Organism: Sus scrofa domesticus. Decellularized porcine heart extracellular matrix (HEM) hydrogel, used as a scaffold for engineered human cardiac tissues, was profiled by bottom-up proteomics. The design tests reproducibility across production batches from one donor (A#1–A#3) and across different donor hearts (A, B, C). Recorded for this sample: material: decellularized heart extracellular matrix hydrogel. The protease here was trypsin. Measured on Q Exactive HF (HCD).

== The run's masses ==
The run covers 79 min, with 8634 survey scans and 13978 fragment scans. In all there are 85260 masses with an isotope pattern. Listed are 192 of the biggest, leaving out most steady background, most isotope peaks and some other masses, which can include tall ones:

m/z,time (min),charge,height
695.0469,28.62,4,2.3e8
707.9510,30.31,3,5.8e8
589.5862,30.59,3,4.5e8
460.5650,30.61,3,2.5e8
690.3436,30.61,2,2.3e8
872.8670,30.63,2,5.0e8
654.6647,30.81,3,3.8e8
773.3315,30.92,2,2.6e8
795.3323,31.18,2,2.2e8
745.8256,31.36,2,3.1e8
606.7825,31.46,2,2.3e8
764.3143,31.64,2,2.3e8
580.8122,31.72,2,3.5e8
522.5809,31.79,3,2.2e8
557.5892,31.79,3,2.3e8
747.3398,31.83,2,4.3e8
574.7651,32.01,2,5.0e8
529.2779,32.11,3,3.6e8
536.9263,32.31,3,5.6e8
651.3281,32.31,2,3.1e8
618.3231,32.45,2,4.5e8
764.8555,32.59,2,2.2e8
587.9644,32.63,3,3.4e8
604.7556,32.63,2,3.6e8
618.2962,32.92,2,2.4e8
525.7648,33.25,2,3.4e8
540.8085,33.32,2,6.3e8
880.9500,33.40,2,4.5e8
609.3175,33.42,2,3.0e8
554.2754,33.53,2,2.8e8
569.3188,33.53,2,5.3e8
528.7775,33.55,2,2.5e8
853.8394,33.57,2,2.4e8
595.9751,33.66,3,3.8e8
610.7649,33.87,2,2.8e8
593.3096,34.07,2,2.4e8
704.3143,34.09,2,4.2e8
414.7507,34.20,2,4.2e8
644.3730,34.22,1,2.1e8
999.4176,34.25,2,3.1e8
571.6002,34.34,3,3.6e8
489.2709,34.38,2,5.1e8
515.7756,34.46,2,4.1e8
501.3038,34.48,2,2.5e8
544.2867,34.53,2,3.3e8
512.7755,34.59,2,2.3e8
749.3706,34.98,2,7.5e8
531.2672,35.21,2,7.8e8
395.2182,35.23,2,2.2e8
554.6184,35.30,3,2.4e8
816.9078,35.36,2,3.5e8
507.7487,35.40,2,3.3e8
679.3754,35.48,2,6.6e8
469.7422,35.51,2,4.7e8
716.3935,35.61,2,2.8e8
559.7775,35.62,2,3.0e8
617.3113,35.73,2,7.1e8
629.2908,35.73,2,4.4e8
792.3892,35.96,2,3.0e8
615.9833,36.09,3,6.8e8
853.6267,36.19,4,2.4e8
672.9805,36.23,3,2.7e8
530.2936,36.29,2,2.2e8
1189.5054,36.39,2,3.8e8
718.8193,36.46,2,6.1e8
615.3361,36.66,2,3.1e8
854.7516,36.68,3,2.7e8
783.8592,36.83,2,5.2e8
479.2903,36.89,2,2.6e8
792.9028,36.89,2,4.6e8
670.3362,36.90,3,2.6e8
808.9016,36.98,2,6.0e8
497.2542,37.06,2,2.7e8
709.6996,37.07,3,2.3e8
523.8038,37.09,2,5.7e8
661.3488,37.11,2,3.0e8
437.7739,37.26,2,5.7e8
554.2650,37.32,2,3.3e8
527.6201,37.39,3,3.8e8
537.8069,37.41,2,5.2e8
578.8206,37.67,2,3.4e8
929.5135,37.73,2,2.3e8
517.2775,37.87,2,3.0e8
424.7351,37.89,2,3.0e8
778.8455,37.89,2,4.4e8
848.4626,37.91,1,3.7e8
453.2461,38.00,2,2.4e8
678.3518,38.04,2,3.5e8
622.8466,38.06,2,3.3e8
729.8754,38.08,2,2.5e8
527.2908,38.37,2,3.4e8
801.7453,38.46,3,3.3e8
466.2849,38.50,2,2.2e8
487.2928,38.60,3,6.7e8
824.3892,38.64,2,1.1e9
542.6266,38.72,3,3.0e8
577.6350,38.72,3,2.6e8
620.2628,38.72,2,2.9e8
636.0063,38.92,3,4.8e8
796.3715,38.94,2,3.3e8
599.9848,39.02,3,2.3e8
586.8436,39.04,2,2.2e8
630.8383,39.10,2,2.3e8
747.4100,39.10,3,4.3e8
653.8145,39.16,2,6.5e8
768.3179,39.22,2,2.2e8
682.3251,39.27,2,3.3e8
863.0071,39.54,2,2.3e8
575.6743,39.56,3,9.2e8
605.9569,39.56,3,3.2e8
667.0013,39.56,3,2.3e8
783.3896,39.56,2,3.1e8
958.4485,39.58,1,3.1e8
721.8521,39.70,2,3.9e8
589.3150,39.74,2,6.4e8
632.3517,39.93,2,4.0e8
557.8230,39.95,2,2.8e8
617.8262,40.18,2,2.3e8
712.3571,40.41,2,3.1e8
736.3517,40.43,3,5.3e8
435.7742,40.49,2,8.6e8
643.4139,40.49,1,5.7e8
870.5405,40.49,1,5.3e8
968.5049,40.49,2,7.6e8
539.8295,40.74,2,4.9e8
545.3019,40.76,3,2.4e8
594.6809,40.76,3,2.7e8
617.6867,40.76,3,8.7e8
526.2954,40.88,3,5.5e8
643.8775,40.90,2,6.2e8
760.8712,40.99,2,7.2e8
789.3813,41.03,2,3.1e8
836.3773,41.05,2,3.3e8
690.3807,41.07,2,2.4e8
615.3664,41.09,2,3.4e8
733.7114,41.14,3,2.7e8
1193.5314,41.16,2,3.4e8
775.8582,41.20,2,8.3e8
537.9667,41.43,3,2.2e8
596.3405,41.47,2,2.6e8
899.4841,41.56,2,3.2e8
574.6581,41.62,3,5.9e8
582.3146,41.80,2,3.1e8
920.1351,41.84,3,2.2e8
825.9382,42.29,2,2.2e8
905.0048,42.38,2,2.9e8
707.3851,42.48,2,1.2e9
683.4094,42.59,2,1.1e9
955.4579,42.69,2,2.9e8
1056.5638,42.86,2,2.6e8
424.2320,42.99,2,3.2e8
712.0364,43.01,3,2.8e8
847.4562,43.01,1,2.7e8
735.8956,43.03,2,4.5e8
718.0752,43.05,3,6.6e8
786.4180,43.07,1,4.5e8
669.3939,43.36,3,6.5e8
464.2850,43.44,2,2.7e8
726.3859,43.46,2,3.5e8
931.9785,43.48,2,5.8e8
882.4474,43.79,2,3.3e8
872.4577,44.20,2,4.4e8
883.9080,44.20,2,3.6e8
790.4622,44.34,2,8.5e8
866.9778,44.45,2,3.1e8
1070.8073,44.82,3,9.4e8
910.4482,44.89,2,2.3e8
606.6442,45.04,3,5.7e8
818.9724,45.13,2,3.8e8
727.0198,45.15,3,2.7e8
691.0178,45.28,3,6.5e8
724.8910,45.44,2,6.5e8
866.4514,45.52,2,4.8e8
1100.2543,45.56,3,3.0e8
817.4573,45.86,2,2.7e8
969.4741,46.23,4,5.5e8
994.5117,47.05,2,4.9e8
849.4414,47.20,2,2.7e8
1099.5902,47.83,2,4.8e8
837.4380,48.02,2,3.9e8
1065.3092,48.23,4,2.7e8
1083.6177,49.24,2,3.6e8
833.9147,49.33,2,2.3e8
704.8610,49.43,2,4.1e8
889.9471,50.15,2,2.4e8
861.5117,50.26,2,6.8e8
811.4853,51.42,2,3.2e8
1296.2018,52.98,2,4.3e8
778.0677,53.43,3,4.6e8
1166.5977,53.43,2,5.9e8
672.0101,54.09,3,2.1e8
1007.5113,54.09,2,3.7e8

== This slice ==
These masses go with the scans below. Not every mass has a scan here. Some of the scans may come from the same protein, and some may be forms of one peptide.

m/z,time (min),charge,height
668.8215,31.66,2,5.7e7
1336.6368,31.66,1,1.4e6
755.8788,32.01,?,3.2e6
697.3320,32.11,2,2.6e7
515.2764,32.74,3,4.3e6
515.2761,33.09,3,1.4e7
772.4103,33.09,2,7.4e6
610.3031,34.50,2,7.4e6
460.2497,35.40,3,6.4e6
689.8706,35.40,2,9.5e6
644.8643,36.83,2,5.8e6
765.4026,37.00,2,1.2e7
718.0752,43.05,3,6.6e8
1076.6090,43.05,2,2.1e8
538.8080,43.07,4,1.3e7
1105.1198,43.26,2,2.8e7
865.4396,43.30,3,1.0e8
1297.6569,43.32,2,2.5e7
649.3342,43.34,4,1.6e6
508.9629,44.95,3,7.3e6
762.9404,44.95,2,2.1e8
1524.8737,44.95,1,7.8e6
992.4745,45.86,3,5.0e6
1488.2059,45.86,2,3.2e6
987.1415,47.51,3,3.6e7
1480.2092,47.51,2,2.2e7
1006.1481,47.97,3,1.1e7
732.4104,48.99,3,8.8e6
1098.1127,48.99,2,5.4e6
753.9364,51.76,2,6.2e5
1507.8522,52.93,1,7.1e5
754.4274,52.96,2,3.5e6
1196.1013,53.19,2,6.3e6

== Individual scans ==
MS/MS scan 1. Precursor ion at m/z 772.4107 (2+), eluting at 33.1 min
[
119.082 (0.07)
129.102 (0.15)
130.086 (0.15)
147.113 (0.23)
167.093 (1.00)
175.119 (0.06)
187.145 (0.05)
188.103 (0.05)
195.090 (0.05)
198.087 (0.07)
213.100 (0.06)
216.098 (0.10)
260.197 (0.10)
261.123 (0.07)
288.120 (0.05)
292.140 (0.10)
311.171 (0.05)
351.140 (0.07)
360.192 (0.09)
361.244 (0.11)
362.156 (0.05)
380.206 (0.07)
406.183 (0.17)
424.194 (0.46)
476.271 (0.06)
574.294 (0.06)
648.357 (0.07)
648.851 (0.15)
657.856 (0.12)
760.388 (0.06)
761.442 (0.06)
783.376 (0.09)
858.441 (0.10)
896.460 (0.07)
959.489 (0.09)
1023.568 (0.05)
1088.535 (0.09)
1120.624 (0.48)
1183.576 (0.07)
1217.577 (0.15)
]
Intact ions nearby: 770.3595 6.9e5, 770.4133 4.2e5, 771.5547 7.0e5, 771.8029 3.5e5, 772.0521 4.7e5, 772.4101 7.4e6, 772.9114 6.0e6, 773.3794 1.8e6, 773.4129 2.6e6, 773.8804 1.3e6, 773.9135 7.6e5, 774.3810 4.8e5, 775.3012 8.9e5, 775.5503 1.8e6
What each peak is: y1-H2O (129.102); y1-NH3 (130.086); y1 (147.113); y2 (260.197); internal PY (261.123); internal TAD (288.120); internal H[Carbamidomethyl]P (292.140); internal PYV (360.192); y3 (361.244); b3-H2O (406.183); b3 (424.194); y4 (476.271); y6 (648.357); y11-H2O++ (648.851); y11++ (657.856); y7 (761.442); b6 (783.376); b7 (896.460); y9 (1023.568); y10 (1120.624); b10 (1183.576)
Sequences that fit:
1. TQH[Carbamidomethyl]PYVLTADTLK [85%]
Protein: Collagen alpha-3(VI) chain (COL6A3, A0A8D0XST9)

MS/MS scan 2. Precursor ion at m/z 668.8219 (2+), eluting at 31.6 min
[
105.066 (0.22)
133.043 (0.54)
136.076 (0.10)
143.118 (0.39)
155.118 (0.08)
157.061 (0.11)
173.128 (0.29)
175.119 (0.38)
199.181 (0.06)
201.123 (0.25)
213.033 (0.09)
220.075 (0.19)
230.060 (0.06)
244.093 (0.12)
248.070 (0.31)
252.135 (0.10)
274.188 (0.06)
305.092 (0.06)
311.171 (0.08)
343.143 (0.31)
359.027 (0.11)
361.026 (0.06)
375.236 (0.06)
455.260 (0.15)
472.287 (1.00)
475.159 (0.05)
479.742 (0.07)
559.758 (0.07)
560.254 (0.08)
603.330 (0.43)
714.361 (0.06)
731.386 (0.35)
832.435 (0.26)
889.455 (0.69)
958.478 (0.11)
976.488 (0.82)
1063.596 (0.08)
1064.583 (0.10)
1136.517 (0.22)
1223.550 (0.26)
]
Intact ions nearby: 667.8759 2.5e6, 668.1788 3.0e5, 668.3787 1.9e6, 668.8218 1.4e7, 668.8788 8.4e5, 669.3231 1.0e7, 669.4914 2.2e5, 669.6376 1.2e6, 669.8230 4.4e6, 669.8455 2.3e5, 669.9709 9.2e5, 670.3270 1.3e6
What each peak is: imm C(cam) (133.043); a2 (173.128); y1 (175.119); b2 (201.123); internal SC[Carbamidomethyl]-CO (220.075); internal SC[Carbamidomethyl]-H2O (230.060); internal SC[Carbamidomethyl] (248.070); y2 (274.188); internal C[Carbamidomethyl]SG (305.092); b3-H2O (343.143); y3 (375.236); y4-NH3 (455.260); y4 (472.287); y9-H2O++ (479.742); y10-H2O++ (559.758); y10-NH3++ (560.254); y5 (603.330); y6-NH3 (714.361); y6 (731.386); y7 (832.435); y8 (889.455); y9-H2O (958.478); y9 (976.488); y10 (1136.517); y11 (1223.550)
Sequences that fit:
1. ISC[Carbamidomethyl]SGTQMPTVR [99%]
Protein: Collagen alpha-3(VI) chain (COL6A3, A0A8D0XST9)

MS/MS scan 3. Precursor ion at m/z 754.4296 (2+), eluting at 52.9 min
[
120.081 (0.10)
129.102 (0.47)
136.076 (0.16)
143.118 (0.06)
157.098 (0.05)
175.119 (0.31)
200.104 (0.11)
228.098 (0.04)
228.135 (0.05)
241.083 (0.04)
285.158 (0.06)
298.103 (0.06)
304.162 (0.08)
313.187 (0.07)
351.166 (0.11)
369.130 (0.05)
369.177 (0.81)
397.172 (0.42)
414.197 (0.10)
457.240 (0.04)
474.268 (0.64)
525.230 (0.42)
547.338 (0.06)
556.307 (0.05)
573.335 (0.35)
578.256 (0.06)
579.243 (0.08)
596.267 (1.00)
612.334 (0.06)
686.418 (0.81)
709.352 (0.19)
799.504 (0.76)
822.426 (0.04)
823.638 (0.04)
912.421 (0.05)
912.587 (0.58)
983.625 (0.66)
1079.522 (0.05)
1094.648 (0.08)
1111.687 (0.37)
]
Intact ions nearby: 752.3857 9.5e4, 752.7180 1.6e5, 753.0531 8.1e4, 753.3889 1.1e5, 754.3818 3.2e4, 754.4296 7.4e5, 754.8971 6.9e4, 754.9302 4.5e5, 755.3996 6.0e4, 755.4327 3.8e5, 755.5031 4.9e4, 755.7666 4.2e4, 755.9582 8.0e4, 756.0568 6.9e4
What each peak is: internal GV-CO (129.102); internal GV (157.098); y1 (175.119); internal QA (200.104); internal VQ (228.135); b2 (241.083); internal GVQ (285.158); b3 (298.103); y2 (304.162); internal QAL (313.187); a4 (369.177); b4 (397.172); internal EGVQ (414.197); y4-NH3 (457.240); y4 (474.268); b5 (525.230); y10-H2O++ (547.338); y5-NH3 (556.307); y5 (573.335); b6-H2O (578.256); b6-NH3 (579.243); b6 (596.267); y6 (686.418); b7 (709.352); y7 (799.504); y8 (912.587); y9 (983.625); y10-NH3 (1094.648); y10 (1111.687)
Sequences that fit:
1. [Gln->pyro-Glu]-QEGVQALILVGLER [99%]
Protein: Collagen alpha-3(VI) chain (COL6A3, A0A8D0XST9)

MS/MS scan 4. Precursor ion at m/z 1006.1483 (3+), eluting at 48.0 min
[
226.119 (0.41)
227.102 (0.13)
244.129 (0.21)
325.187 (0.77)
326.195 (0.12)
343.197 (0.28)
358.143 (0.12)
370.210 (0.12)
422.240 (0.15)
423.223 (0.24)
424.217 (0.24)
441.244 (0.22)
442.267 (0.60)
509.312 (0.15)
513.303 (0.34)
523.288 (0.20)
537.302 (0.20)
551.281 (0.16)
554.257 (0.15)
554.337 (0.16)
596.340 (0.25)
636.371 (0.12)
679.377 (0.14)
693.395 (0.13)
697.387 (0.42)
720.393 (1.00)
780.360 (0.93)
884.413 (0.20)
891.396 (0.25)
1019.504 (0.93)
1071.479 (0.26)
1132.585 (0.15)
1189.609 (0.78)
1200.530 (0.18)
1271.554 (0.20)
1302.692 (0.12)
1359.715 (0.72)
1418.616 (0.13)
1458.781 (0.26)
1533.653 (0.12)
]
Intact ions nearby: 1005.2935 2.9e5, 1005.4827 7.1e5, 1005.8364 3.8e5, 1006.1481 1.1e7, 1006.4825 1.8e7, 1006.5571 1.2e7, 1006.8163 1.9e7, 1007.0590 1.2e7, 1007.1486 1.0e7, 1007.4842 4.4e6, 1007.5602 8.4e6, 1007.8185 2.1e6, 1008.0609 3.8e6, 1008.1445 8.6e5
What each peak is: b2-H2O (226.119); internal PE (227.102); b2 (244.129); b3-H2O (325.187); b3 (343.197); internal PEM (358.143); internal PAGPV (422.240); y3 (423.223); b4 (442.267); b5 (513.303); internal PAGPVE (551.281); y4 (554.257); b6-H2O (596.340); b7-H2O (697.387); y6 (780.360); y7-NH3 (891.396); y8 (1071.479); y9 (1200.530); y10 (1271.554); y11 (1418.616); y12 (1533.653)
Sequences that fit:
1. [Carbamidomethyl]-VSVVATTPAGPVEAFDFAEYQPEMFEK [40%]
Protein: Collagen alpha-3(VI) chain (COL6A3, A0A8D0XST9), if the peptide is right

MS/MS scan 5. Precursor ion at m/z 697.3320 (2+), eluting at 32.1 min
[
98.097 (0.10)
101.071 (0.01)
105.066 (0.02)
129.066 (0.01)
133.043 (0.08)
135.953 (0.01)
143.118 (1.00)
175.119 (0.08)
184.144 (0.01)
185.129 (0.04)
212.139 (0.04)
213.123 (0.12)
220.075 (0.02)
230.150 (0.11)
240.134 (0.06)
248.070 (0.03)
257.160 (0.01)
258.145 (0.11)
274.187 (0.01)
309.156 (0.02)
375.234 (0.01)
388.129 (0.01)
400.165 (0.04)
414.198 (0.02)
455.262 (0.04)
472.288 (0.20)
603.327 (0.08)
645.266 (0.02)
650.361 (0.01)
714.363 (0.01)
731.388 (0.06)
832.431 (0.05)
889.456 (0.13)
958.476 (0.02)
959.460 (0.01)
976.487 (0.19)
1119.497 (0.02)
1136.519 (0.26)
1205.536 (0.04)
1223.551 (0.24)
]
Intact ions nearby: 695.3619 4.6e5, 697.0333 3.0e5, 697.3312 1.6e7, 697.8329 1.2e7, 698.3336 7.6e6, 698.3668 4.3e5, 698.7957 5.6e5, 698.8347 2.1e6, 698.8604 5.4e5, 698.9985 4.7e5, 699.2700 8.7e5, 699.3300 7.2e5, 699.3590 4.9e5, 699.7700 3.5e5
Relative to scan 2, the neutral mass is about 57.02 Da heavier. The peaks in common include that scan's y4, y5, y6, y7, y8, y9, y10 and y11. Moved by the same mass: that scan's b2 to 258.145.
What each peak is: imm Q (101.071); imm C(cam) (133.043); a1 (143.118); y1 (175.119); internal SC[Carbamidomethyl]-CO (220.075); a2 (230.150); b2-H2O (240.134); internal SC[Carbamidomethyl] (248.070); y2-NH3 (257.160); b2 (258.145); y2 (274.187); y3 (375.234); b3-H2O (400.165); y4-NH3 (455.262); y4 (472.288); y5 (603.327); b6-H2O (645.266); y6-NH3 (714.363); y6 (731.388); y7 (832.431); y8 (889.456); y9-H2O (958.476); y9-NH3 (959.460); y9 (976.487); y10-NH3 (1119.497); y10 (1136.519); y11-H2O (1205.536); y11 (1223.551)
Sequences that fit:
1. [Carbamidomethyl]-ISC[Carbamidomethyl]SGTQMPTVR [80%]
Protein: Collagen alpha-3(VI) chain (COL6A3, A0A8D0XST9), if the peptide is right

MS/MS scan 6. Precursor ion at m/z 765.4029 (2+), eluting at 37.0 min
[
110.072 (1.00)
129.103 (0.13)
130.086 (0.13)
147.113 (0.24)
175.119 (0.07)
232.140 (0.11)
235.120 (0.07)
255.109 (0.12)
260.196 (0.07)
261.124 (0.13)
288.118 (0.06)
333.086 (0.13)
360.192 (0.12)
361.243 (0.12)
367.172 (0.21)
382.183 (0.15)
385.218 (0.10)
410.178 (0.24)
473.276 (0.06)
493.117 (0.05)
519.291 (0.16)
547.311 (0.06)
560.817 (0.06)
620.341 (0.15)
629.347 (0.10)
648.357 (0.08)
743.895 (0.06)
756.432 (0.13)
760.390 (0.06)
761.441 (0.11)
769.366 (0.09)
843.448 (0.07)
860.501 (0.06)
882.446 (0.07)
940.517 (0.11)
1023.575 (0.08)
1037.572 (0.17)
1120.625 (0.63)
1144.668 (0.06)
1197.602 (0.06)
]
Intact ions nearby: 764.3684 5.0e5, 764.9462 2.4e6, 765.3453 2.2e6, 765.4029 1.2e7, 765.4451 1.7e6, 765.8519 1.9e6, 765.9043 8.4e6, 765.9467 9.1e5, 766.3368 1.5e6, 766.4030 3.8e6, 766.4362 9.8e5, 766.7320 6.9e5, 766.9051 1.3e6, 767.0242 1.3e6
Relative to scan 1, this peptide measures about 14.02 Da lighter. Recurring here: scan 1's y1, y2, y3, y6, y7, y9 and y10. Shifted by that mass: scan 1's b3 to 410.178, b6 to 769.366, b7 to 882.446.
What each peak is: imm H (110.072); y1-H2O (129.103); y1-NH3 (130.086); y1 (147.113); internal HP (235.120); b2-H2O (255.109); y2 (260.196); internal PY (261.124); internal TAD (288.118); internal PYV (360.192); y3 (361.243); a3 (382.183); b3 (410.178); internal PYVL (473.276); y5 (547.311); y10++ (560.817); y11-H2O++ (620.341); y11++ (629.347); y6 (648.357); y7 (761.441); b6 (769.366); y8 (860.501); b7 (882.446); y9 (1023.575); y10 (1120.625)
Sequences that fit:
1. [Carbamyl]-TQHPYVLTADTLK [85%]
Protein: Collagen alpha-3(VI) chain (COL6A3, A0A8D0XST9)

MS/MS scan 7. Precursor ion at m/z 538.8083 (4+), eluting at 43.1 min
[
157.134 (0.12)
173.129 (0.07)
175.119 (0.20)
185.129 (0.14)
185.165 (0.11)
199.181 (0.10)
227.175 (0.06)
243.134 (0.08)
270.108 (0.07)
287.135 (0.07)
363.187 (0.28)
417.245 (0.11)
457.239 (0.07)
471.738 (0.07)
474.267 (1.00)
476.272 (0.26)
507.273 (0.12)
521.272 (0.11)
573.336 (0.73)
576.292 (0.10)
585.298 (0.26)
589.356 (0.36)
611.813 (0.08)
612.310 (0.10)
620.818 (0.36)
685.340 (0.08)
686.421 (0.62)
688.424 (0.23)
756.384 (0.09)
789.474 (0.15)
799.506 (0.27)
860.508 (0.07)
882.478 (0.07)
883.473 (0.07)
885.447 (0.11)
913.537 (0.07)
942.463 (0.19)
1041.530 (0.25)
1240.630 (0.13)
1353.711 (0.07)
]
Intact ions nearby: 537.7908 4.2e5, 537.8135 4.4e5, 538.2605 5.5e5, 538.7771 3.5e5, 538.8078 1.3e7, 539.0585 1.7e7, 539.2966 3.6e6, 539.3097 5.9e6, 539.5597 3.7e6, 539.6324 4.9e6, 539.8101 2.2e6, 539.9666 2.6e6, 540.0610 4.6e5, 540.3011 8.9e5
Against scan 3, this peptide measures about 644.36 Da heavier. Shared peaks include scan 3's y1, y4, y5, y6 and y7. Shifted by that mass: scan 3's b2 to 885.447 (b8 here), b3 to 942.463 (b9 here), b4 to 1041.530 (b10 here), b6 to 1240.630 (b12 here), b7 to 1353.711 (b13 here).
What each peak is: internal AL-CO (157.134); y1 (175.119); internal AL (185.129); internal LI-CO (199.181); internal LI (227.175); internal LE (243.134); b3-H2O (270.108); y2-NH3 (287.135); y3 (417.245); y4-NH3 (457.239); b9++ (471.738); y4 (474.267); b10++ (521.272); y5 (573.336); b11-H2O++ (576.292); b11++ (585.298); b12-H2O++ (611.813); b12-NH3++ (612.310); b12++ (620.818); y6 (686.421); y7 (799.506); b8 (885.447); b9 (942.463); b10 (1041.530); b12 (1240.630); b13 (1353.711)
Sequences that fit:
1. ASEALRQEGVQALILVGLER [99%]
Protein: Collagen alpha-3(VI) chain (COL6A3, A0A8D0XST9)

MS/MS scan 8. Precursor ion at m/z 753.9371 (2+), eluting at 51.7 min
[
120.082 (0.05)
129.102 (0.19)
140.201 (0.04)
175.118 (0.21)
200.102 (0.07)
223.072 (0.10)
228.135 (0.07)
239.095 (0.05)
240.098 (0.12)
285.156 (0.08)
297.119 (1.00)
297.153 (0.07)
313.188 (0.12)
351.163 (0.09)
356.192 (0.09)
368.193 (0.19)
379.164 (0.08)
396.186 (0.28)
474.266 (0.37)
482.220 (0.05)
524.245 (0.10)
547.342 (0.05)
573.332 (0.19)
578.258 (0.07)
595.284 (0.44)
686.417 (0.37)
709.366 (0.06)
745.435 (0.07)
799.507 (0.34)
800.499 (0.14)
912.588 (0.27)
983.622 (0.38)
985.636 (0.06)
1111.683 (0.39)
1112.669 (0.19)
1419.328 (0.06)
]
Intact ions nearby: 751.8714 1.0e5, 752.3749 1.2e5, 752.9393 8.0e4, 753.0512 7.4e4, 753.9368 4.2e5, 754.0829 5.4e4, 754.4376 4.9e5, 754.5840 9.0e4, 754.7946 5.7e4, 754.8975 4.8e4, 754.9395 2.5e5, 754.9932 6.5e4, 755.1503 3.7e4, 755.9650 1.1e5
Compared with scan 3, the neutral mass is about 0.99 Da lighter. Shared peaks include scan 3's y1, y4, y5, y6, y7, y8, y9 and y10. Moved by the same mass: that scan's b2 to 240.098, b3 to 297.119, b4 to 396.186, b5 to 524.245, b6 to 595.284.
What each peak is: y1 (175.118); internal QA (200.102); b2-NH3 (223.072); internal VQ (228.135); b2 (240.098); internal GVQ (285.156); b3 (297.119); internal QAL (313.188); internal GVQA (356.192); a4 (368.193); b4-NH3 (379.164); b4 (396.186); y4 (474.266); b5 (524.245); y10-H2O++ (547.342); y5 (573.332); b6-NH3 (578.258); b6 (595.284); y6 (686.417); y7 (799.507); y8 (912.588); y9 (983.622); y10 (1111.683)
Sequences that fit:
1. QE[Dehydrated]GVQALILVGLER [85%]
Protein: Collagen alpha-3(VI) chain (COL6A3, A0A8D0XST9)

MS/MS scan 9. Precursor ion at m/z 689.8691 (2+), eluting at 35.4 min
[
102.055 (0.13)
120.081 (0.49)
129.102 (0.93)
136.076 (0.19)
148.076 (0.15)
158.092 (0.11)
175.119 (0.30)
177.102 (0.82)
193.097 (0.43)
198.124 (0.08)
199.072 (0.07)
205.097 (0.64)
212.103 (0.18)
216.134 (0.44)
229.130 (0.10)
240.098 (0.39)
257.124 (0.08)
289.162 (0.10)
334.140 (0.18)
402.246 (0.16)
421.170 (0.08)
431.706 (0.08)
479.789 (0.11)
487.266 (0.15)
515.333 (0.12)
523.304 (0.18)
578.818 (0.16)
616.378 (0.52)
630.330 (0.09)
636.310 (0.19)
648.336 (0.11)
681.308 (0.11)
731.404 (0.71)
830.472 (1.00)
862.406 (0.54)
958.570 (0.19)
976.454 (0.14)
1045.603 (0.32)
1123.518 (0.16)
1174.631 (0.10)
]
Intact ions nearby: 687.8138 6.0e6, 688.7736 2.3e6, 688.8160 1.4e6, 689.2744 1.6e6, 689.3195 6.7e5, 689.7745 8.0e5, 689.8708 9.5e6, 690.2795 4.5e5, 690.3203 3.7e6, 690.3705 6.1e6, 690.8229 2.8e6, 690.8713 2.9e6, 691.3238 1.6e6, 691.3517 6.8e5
What each peak is: imm E (102.055); imm F (120.081); y1-NH3 (158.092); y1 (175.119); a2 (177.102); internal SK-H2O (198.124); b2 (205.097); internal SK (216.134); y2 (289.162); b3 (334.140); y3 (402.246); b4 (421.170); y8++ (479.789); y4 (515.333); y9++ (523.304); y10-H2O++ (578.818); y5 (616.378); b6-H2O (630.330); b6 (648.336); y6 (731.404); y7 (830.472); y8 (958.570); y9 (1045.603)
Sequences that fit:
1. GFESKVDTILNR [99%]
Protein: Collagen alpha-3(VI) chain (COL6A3, A0A8D0XST9)

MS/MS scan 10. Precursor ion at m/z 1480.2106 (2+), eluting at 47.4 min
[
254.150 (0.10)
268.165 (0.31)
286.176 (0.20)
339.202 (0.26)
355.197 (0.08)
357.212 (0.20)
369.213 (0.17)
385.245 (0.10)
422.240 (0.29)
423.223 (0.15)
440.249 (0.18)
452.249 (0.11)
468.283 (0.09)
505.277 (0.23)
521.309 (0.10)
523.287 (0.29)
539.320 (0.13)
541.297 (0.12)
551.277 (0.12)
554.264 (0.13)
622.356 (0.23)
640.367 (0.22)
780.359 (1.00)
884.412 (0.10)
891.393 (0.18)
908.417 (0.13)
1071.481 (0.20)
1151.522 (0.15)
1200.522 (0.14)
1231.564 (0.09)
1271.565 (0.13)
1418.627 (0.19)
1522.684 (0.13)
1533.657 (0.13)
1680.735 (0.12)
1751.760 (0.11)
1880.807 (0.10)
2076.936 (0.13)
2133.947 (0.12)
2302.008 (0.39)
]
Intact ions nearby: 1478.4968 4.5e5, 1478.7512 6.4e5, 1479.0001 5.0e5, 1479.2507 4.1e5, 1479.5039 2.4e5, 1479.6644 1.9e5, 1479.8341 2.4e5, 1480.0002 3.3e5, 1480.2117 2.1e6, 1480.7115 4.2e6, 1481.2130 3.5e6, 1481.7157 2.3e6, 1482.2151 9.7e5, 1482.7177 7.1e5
What each peak is: internal GPV (254.150); b3-H2O (268.165); b3 (286.176); internal SVVA (357.212); b4 (385.245); internal PAGPV (422.240); y3 (423.223); b6-H2O (539.320); y4 (554.264); b7-H2O (640.367); y6 (780.359); y7-NH3 (891.393); y7 (908.417); y8 (1071.481); y20++ (1151.522); y9 (1200.522); y10 (1271.565); y11 (1418.627); y12 (1533.657); y13 (1680.735); y14 (1751.760); y15 (1880.807); y17 (2076.936); y18 (2133.947)
Sequences that fit:
1. VSVVATTPAGPVEAFDFAEYQPEMFEK [99%]
Protein: Collagen alpha-3(VI) chain (COL6A3, A0A8D0XST9)

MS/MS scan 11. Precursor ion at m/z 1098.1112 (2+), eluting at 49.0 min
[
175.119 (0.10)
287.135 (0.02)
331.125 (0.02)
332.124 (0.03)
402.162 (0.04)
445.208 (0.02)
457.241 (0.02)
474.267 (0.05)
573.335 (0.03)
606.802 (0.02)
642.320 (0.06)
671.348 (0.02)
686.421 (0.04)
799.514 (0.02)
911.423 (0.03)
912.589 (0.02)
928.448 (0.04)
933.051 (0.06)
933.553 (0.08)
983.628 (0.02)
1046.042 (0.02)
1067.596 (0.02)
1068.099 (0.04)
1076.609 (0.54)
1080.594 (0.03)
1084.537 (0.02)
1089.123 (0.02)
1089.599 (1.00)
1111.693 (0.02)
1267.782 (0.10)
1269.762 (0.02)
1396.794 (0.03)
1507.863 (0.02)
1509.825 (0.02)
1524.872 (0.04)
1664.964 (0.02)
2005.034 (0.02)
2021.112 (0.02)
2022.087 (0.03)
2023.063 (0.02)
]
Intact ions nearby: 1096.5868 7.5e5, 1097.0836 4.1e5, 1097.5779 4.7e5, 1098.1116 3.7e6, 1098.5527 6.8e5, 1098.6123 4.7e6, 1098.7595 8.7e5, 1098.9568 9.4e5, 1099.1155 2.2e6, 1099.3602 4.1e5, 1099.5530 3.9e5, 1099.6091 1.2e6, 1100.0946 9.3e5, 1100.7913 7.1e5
Against scan 7, this peptide measures about 43.00 Da heavier. Recurring here: scan 7's y1, y4, y5 and y6. Shifted by that mass, divided by the ion's charge: that scan's b8 to 928.448, b10 to 1084.537, b11++ to 606.802, b12++ to 642.320.
What each peak is: y1 (175.119); y2-NH3 (287.135); b3 (331.125); b4 (402.162); y4-NH3 (457.241); y4 (474.267); y5 (573.335); b11++ (606.802); b12++ (642.320); b6 (671.348); y6 (686.421); b8-NH3 (911.423); y8 (912.589); b8 (928.448); y17++ (933.051); y17++ iso1 (933.553); y9 (983.628); b10 (1084.537); parent-NH3++ (1089.599); y10 (1111.693); y12 (1267.782); y14 (1524.872); b19 (2021.112)
Sequences that fit:
1. [Carbamyl]-ASEALRQEGVQALILVGLER [85%]
Protein: Collagen alpha-3(VI) chain (COL6A3, A0A8D0XST9)

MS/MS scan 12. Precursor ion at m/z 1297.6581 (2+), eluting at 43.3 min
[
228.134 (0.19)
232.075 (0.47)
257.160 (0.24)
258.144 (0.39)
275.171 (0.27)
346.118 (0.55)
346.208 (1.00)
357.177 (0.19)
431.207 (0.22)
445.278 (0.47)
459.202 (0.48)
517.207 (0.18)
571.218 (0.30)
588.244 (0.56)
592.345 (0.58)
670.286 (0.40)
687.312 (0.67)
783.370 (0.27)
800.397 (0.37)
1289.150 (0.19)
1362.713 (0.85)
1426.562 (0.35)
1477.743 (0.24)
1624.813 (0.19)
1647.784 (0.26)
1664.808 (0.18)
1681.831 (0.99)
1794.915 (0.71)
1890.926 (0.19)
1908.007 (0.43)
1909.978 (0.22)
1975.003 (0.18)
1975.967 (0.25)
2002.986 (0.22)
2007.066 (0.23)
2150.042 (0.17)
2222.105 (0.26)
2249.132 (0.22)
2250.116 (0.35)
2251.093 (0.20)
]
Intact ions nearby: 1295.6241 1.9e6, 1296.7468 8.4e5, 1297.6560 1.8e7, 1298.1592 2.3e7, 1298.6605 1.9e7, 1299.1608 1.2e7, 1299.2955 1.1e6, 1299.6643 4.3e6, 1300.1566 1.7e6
What each peak is: internal NL (228.134); b2 (232.075); y2-H2O (257.160); y2-NH3 (258.144); y2 (275.171); b3 (346.118); y3 (346.208); internal NLE (357.177); a4 (431.207); y4 (445.278); b4 (459.202); internal C[Carbamidomethyl]NLE (517.207); b5-NH3 (571.218); b5 (588.244); y5 (592.345); b6-NH3 (670.286); b6 (687.312); b7-NH3 (783.370); b7 (800.397); parent-NH3++ (1289.150); y12 (1362.713); y13 (1477.743); y14 (1624.813); b15 (1647.784); y15-NH3 (1664.808); y15 (1681.831); y16 (1794.915); y17 (1908.007); b18 (2002.986); y18 (2007.066); b19 (2150.042)
Sequences that fit:
1. AC[Carbamidomethyl]NLEVILGFDGSRDQNIFVAQK [99%]
Protein: Collagen alpha-3(VI) chain (COL6A3, A0A8D0XST9)

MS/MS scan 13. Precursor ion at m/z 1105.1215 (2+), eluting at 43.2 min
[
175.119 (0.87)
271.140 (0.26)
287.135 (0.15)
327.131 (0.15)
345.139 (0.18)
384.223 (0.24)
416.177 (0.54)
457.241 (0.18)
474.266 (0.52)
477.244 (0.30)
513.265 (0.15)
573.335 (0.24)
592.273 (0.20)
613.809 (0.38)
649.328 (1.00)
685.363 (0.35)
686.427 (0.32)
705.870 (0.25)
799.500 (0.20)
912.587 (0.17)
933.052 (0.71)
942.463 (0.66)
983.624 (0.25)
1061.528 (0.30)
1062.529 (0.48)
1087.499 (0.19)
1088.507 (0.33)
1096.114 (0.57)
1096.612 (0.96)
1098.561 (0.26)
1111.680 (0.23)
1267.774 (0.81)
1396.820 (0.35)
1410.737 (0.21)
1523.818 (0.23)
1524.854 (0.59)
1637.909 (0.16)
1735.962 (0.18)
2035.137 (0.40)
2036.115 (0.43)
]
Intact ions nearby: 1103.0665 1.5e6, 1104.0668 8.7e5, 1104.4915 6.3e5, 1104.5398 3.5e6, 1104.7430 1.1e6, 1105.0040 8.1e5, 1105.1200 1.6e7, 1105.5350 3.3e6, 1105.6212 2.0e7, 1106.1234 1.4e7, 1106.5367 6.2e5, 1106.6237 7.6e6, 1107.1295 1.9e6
Against scan 7, this peptide measures about 57.02 Da heavier. Shared peaks include scan 7's y1, y4, y5 and y7. Shifted by that mass, divided by the ion's charge: that scan's b8 to 942.463, b10 to 1098.561, b11++ to 613.809, b12++ to 649.328, b13 to 1410.737.
What each peak is: y1 (175.119); y2-NH3 (287.135); b3-H2O (327.131); b3 (345.139); b4 (416.177); y4-NH3 (457.241); y4 (474.266); y5 (573.335); b11++ (613.809); b12++ (649.328); b6 (685.363); b13++ (705.870); y7 (799.500); y8 (912.587); y17++ (933.052); b8 (942.463); y9 (983.624); parent-H2O++ (1096.114); parent-NH3++ (1096.612); b10 (1098.561); y10 (1111.680); y12 (1267.774); y13 (1396.820); b13 (1410.737); b14 (1523.818); b16 (1735.962)
Sequences that fit:
1. [Carbamidomethyl]-ASEALRQEGVQALILVGLER [75%]
Protein: Collagen alpha-3(VI) chain (COL6A3, A0A8D0XST9), if the peptide is right

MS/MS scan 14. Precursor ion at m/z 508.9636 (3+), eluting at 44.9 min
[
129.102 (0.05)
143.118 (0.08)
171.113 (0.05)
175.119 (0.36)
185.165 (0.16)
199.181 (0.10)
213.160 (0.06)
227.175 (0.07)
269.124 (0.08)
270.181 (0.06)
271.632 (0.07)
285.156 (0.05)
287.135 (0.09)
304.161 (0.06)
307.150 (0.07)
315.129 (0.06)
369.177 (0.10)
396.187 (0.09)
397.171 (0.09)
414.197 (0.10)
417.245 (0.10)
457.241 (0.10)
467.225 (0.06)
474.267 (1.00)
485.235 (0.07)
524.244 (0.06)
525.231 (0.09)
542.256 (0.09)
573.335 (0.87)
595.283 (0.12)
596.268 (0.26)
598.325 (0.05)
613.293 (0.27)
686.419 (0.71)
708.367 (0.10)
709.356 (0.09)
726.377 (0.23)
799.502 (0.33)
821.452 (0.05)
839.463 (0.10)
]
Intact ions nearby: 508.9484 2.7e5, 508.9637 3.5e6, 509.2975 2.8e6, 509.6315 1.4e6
Compared with scan 3, this peptide measures about 17.02 Da heavier. Shared peaks include that scan's y1, y2, y4, y5, y6 and y7. Moved by the same mass: scan 3's b3 to 315.129, b4 to 414.197, b5 to 542.256, b6 to 613.293, b7 to 726.377.
What each peak is: internal GL-CO (143.118); internal GL (171.113); y1 (175.119); internal LV-CO (185.165); internal LI-CO (199.181); internal LV (213.160); internal LI (227.175); internal LVG (270.181); internal GVQ (285.156); a3 (287.135); y2 (304.161); b3 (315.129); b4-H2O (396.187); b4-NH3 (397.171); b4 (414.197); y3 (417.245); y4-NH3 (457.241); y4 (474.267); b5-H2O (524.244); b5-NH3 (525.231); b5 (542.256); y5 (573.335); b6-H2O (595.283); b6-NH3 (596.268); b6 (613.293); y6 (686.419); b7-H2O (708.367); b7-NH3 (709.356); b7 (726.377); y7 (799.502); b8-H2O (821.452); b8 (839.463)
Sequences that fit:
1. QEGVQALILVGLER [99%]
Protein: Collagen alpha-3(VI) chain (COL6A3, A0A8D0XST9)

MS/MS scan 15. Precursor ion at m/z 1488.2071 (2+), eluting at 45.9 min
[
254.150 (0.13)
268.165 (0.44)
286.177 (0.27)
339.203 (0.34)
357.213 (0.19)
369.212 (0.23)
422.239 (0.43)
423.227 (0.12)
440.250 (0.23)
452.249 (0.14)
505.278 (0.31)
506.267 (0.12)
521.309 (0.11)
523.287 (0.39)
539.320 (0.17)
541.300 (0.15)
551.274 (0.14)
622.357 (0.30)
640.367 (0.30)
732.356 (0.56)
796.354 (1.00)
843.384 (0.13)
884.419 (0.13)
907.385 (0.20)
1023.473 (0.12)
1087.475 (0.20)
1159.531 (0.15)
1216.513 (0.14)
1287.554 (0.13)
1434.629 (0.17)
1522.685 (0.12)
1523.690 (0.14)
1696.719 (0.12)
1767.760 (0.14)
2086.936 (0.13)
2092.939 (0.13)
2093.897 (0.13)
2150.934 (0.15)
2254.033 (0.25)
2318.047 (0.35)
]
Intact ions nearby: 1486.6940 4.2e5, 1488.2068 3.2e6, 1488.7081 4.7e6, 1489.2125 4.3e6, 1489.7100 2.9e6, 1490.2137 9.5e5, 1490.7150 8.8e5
Relative to scan 10, this peptide measures about 15.99 Da heavier. The peaks in common include scan 10's b3 and y3. Shifted by that mass: that scan's y6 to 796.354, y8 to 1087.475, y9 to 1216.513, y10 to 1287.554, y11 to 1434.629.
What each peak is: internal GPV (254.150); b3-H2O (268.165); b3 (286.177); internal SVVA (357.213); internal PAGPV (422.239); y3 (423.227); b6-H2O (539.320); b7-H2O (640.367); y6-CH4SO (732.356); y6 (796.354); y7-NH3 (907.385); y8 (1087.475); y20++ (1159.531); y9 (1216.513); y10 (1287.554); y11 (1434.629); y13 (1696.719); y14 (1767.760); y17 (2092.939); y20-CH4SO (2254.033); y20 (2318.047)
Sequences that fit:
1. VSVVATTPAGPVEAFDFAEYQPEM[Oxidation]FEK [90%]
Protein: Collagen alpha-3(VI) chain (COL6A3, A0A8D0XST9)

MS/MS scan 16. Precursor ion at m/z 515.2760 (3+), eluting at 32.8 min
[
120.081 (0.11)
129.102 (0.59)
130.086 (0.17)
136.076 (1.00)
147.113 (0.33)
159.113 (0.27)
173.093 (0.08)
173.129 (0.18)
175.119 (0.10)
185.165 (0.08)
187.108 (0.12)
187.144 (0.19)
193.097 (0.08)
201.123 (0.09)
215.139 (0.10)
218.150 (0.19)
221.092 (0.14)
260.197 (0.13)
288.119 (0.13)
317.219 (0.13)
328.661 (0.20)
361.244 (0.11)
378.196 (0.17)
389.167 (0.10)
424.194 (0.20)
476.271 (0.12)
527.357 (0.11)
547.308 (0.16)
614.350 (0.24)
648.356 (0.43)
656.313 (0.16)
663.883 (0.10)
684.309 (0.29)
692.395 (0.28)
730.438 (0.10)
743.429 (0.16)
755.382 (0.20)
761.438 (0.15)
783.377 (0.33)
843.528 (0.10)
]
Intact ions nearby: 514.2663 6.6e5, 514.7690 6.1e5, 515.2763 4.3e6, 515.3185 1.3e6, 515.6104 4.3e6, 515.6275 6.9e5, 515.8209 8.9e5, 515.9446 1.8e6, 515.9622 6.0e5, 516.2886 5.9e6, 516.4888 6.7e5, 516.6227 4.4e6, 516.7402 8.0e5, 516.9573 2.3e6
The same neutral mass as scan 1, in a different charge state and at about the same time. A modification may sit on another residue here, which would move the fragments between the two sites. The peaks in common include that scan's b3, b6, y1, y2, y3, y4, y6 and y7.
What each peak is: y1-H2O (129.102); y1-NH3 (130.086); imm Y (136.076); y1 (147.113); internal TA (173.093); internal LT-CO (187.144); internal LT (215.139); y2 (260.197); internal TAD (288.119); y3 (361.244); internal TADT (389.167); b3 (424.194); y4 (476.271); y5 (547.308); y6 (648.356); a5 (656.313); b5 (684.309); y7-H2O (743.429); a6 (755.382); y7 (761.438); b6 (783.377)
Sequences that fit:
1. [Carbamidomethyl]-TQHPYVLTADTLK [55%]
2. TQH[Carbamidomethyl]PYVLTADTLK [15%]
Too few site-determining ions to place the modification firmly.
Protein: Collagen alpha-3(VI) chain (COL6A3, A0A8D0XST9), if the peptide is right

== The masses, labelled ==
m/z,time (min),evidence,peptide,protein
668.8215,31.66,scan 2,ISC[Carbamidomethyl]SGTQMPTVR,COL6A3
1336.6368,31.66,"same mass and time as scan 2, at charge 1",ISC[Carbamidomethyl]SGTQMPTVR,COL6A3
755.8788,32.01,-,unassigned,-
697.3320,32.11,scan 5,[Carbamidomethyl]-ISC[Carbamidomethyl]SGTQMPTVR (uncertain),"COL6A3, if the peptide is right"
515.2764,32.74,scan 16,[Carbamidomethyl]-TQHPYVLTADTLK (uncertain),"COL6A3, if the peptide is right"
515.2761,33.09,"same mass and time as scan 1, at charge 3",TQH[Carbamidomethyl]PYVLTADTLK,COL6A3
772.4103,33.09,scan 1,TQH[Carbamidomethyl]PYVLTADTLK,COL6A3
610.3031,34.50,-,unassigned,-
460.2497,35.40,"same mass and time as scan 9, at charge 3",GFESKVDTILNR,COL6A3
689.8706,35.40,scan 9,GFESKVDTILNR,COL6A3
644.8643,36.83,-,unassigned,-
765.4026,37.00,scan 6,[Carbamyl]-TQHPYVLTADTLK,COL6A3
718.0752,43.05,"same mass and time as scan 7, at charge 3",ASEALRQEGVQALILVGLER,COL6A3
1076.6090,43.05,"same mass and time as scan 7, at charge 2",ASEALRQEGVQALILVGLER,COL6A3
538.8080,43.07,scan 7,ASEALRQEGVQALILVGLER,COL6A3
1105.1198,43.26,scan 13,[Carbamidomethyl]-ASEALRQEGVQALILVGLER (uncertain),"COL6A3, if the peptide is right"
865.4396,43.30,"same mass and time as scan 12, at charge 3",AC[Carbamidomethyl]NLEVILGFDGSRDQNIFVAQK,COL6A3
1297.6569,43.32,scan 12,AC[Carbamidomethyl]NLEVILGFDGSRDQNIFVAQK,COL6A3
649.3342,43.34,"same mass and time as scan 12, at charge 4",AC[Carbamidomethyl]NLEVILGFDGSRDQNIFVAQK,COL6A3
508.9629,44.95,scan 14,QEGVQALILVGLER,COL6A3
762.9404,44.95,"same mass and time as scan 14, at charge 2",QEGVQALILVGLER,COL6A3
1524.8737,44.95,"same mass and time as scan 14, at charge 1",QEGVQALILVGLER,COL6A3
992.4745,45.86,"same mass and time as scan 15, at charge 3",VSVVATTPAGPVEAFDFAEYQPEM[Oxidation]FEK,COL6A3
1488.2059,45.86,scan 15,VSVVATTPAGPVEAFDFAEYQPEM[Oxidation]FEK,COL6A3
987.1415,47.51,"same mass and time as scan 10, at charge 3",VSVVATTPAGPVEAFDFAEYQPEMFEK,COL6A3
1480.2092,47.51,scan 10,VSVVATTPAGPVEAFDFAEYQPEMFEK,COL6A3
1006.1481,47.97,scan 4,[Carbamidomethyl]-VSVVATTPAGPVEAFDFAEYQPEMFEK (only a guess),"COL6A3, if the peptide is right"
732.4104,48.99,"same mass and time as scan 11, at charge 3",[Carbamyl]-ASEALRQEGVQALILVGLER,COL6A3
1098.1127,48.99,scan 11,[Carbamyl]-ASEALRQEGVQALILVGLER,COL6A3
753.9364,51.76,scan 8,QE[Dehydrated]GVQALILVGLER,COL6A3
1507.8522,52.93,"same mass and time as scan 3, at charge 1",[Gln->pyro-Glu]-QEGVQALILVGLER,COL6A3
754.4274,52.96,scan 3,[Gln->pyro-Glu]-QEGVQALILVGLER,COL6A3
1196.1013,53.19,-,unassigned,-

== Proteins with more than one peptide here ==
- Scans 1, 2, 3, 6, 7, 8, 9, 10, 11, 12, 14 and 15: 7 peptides of Collagen alpha-3(VI) chain (COL6A3, A0A8D0XST9). These scans cover residues 1833-1867, 1874-1912, 1918-1930 and 1964-1983 of its 3191 residues. Scans 4, 5, 13 and 16 may belong here too.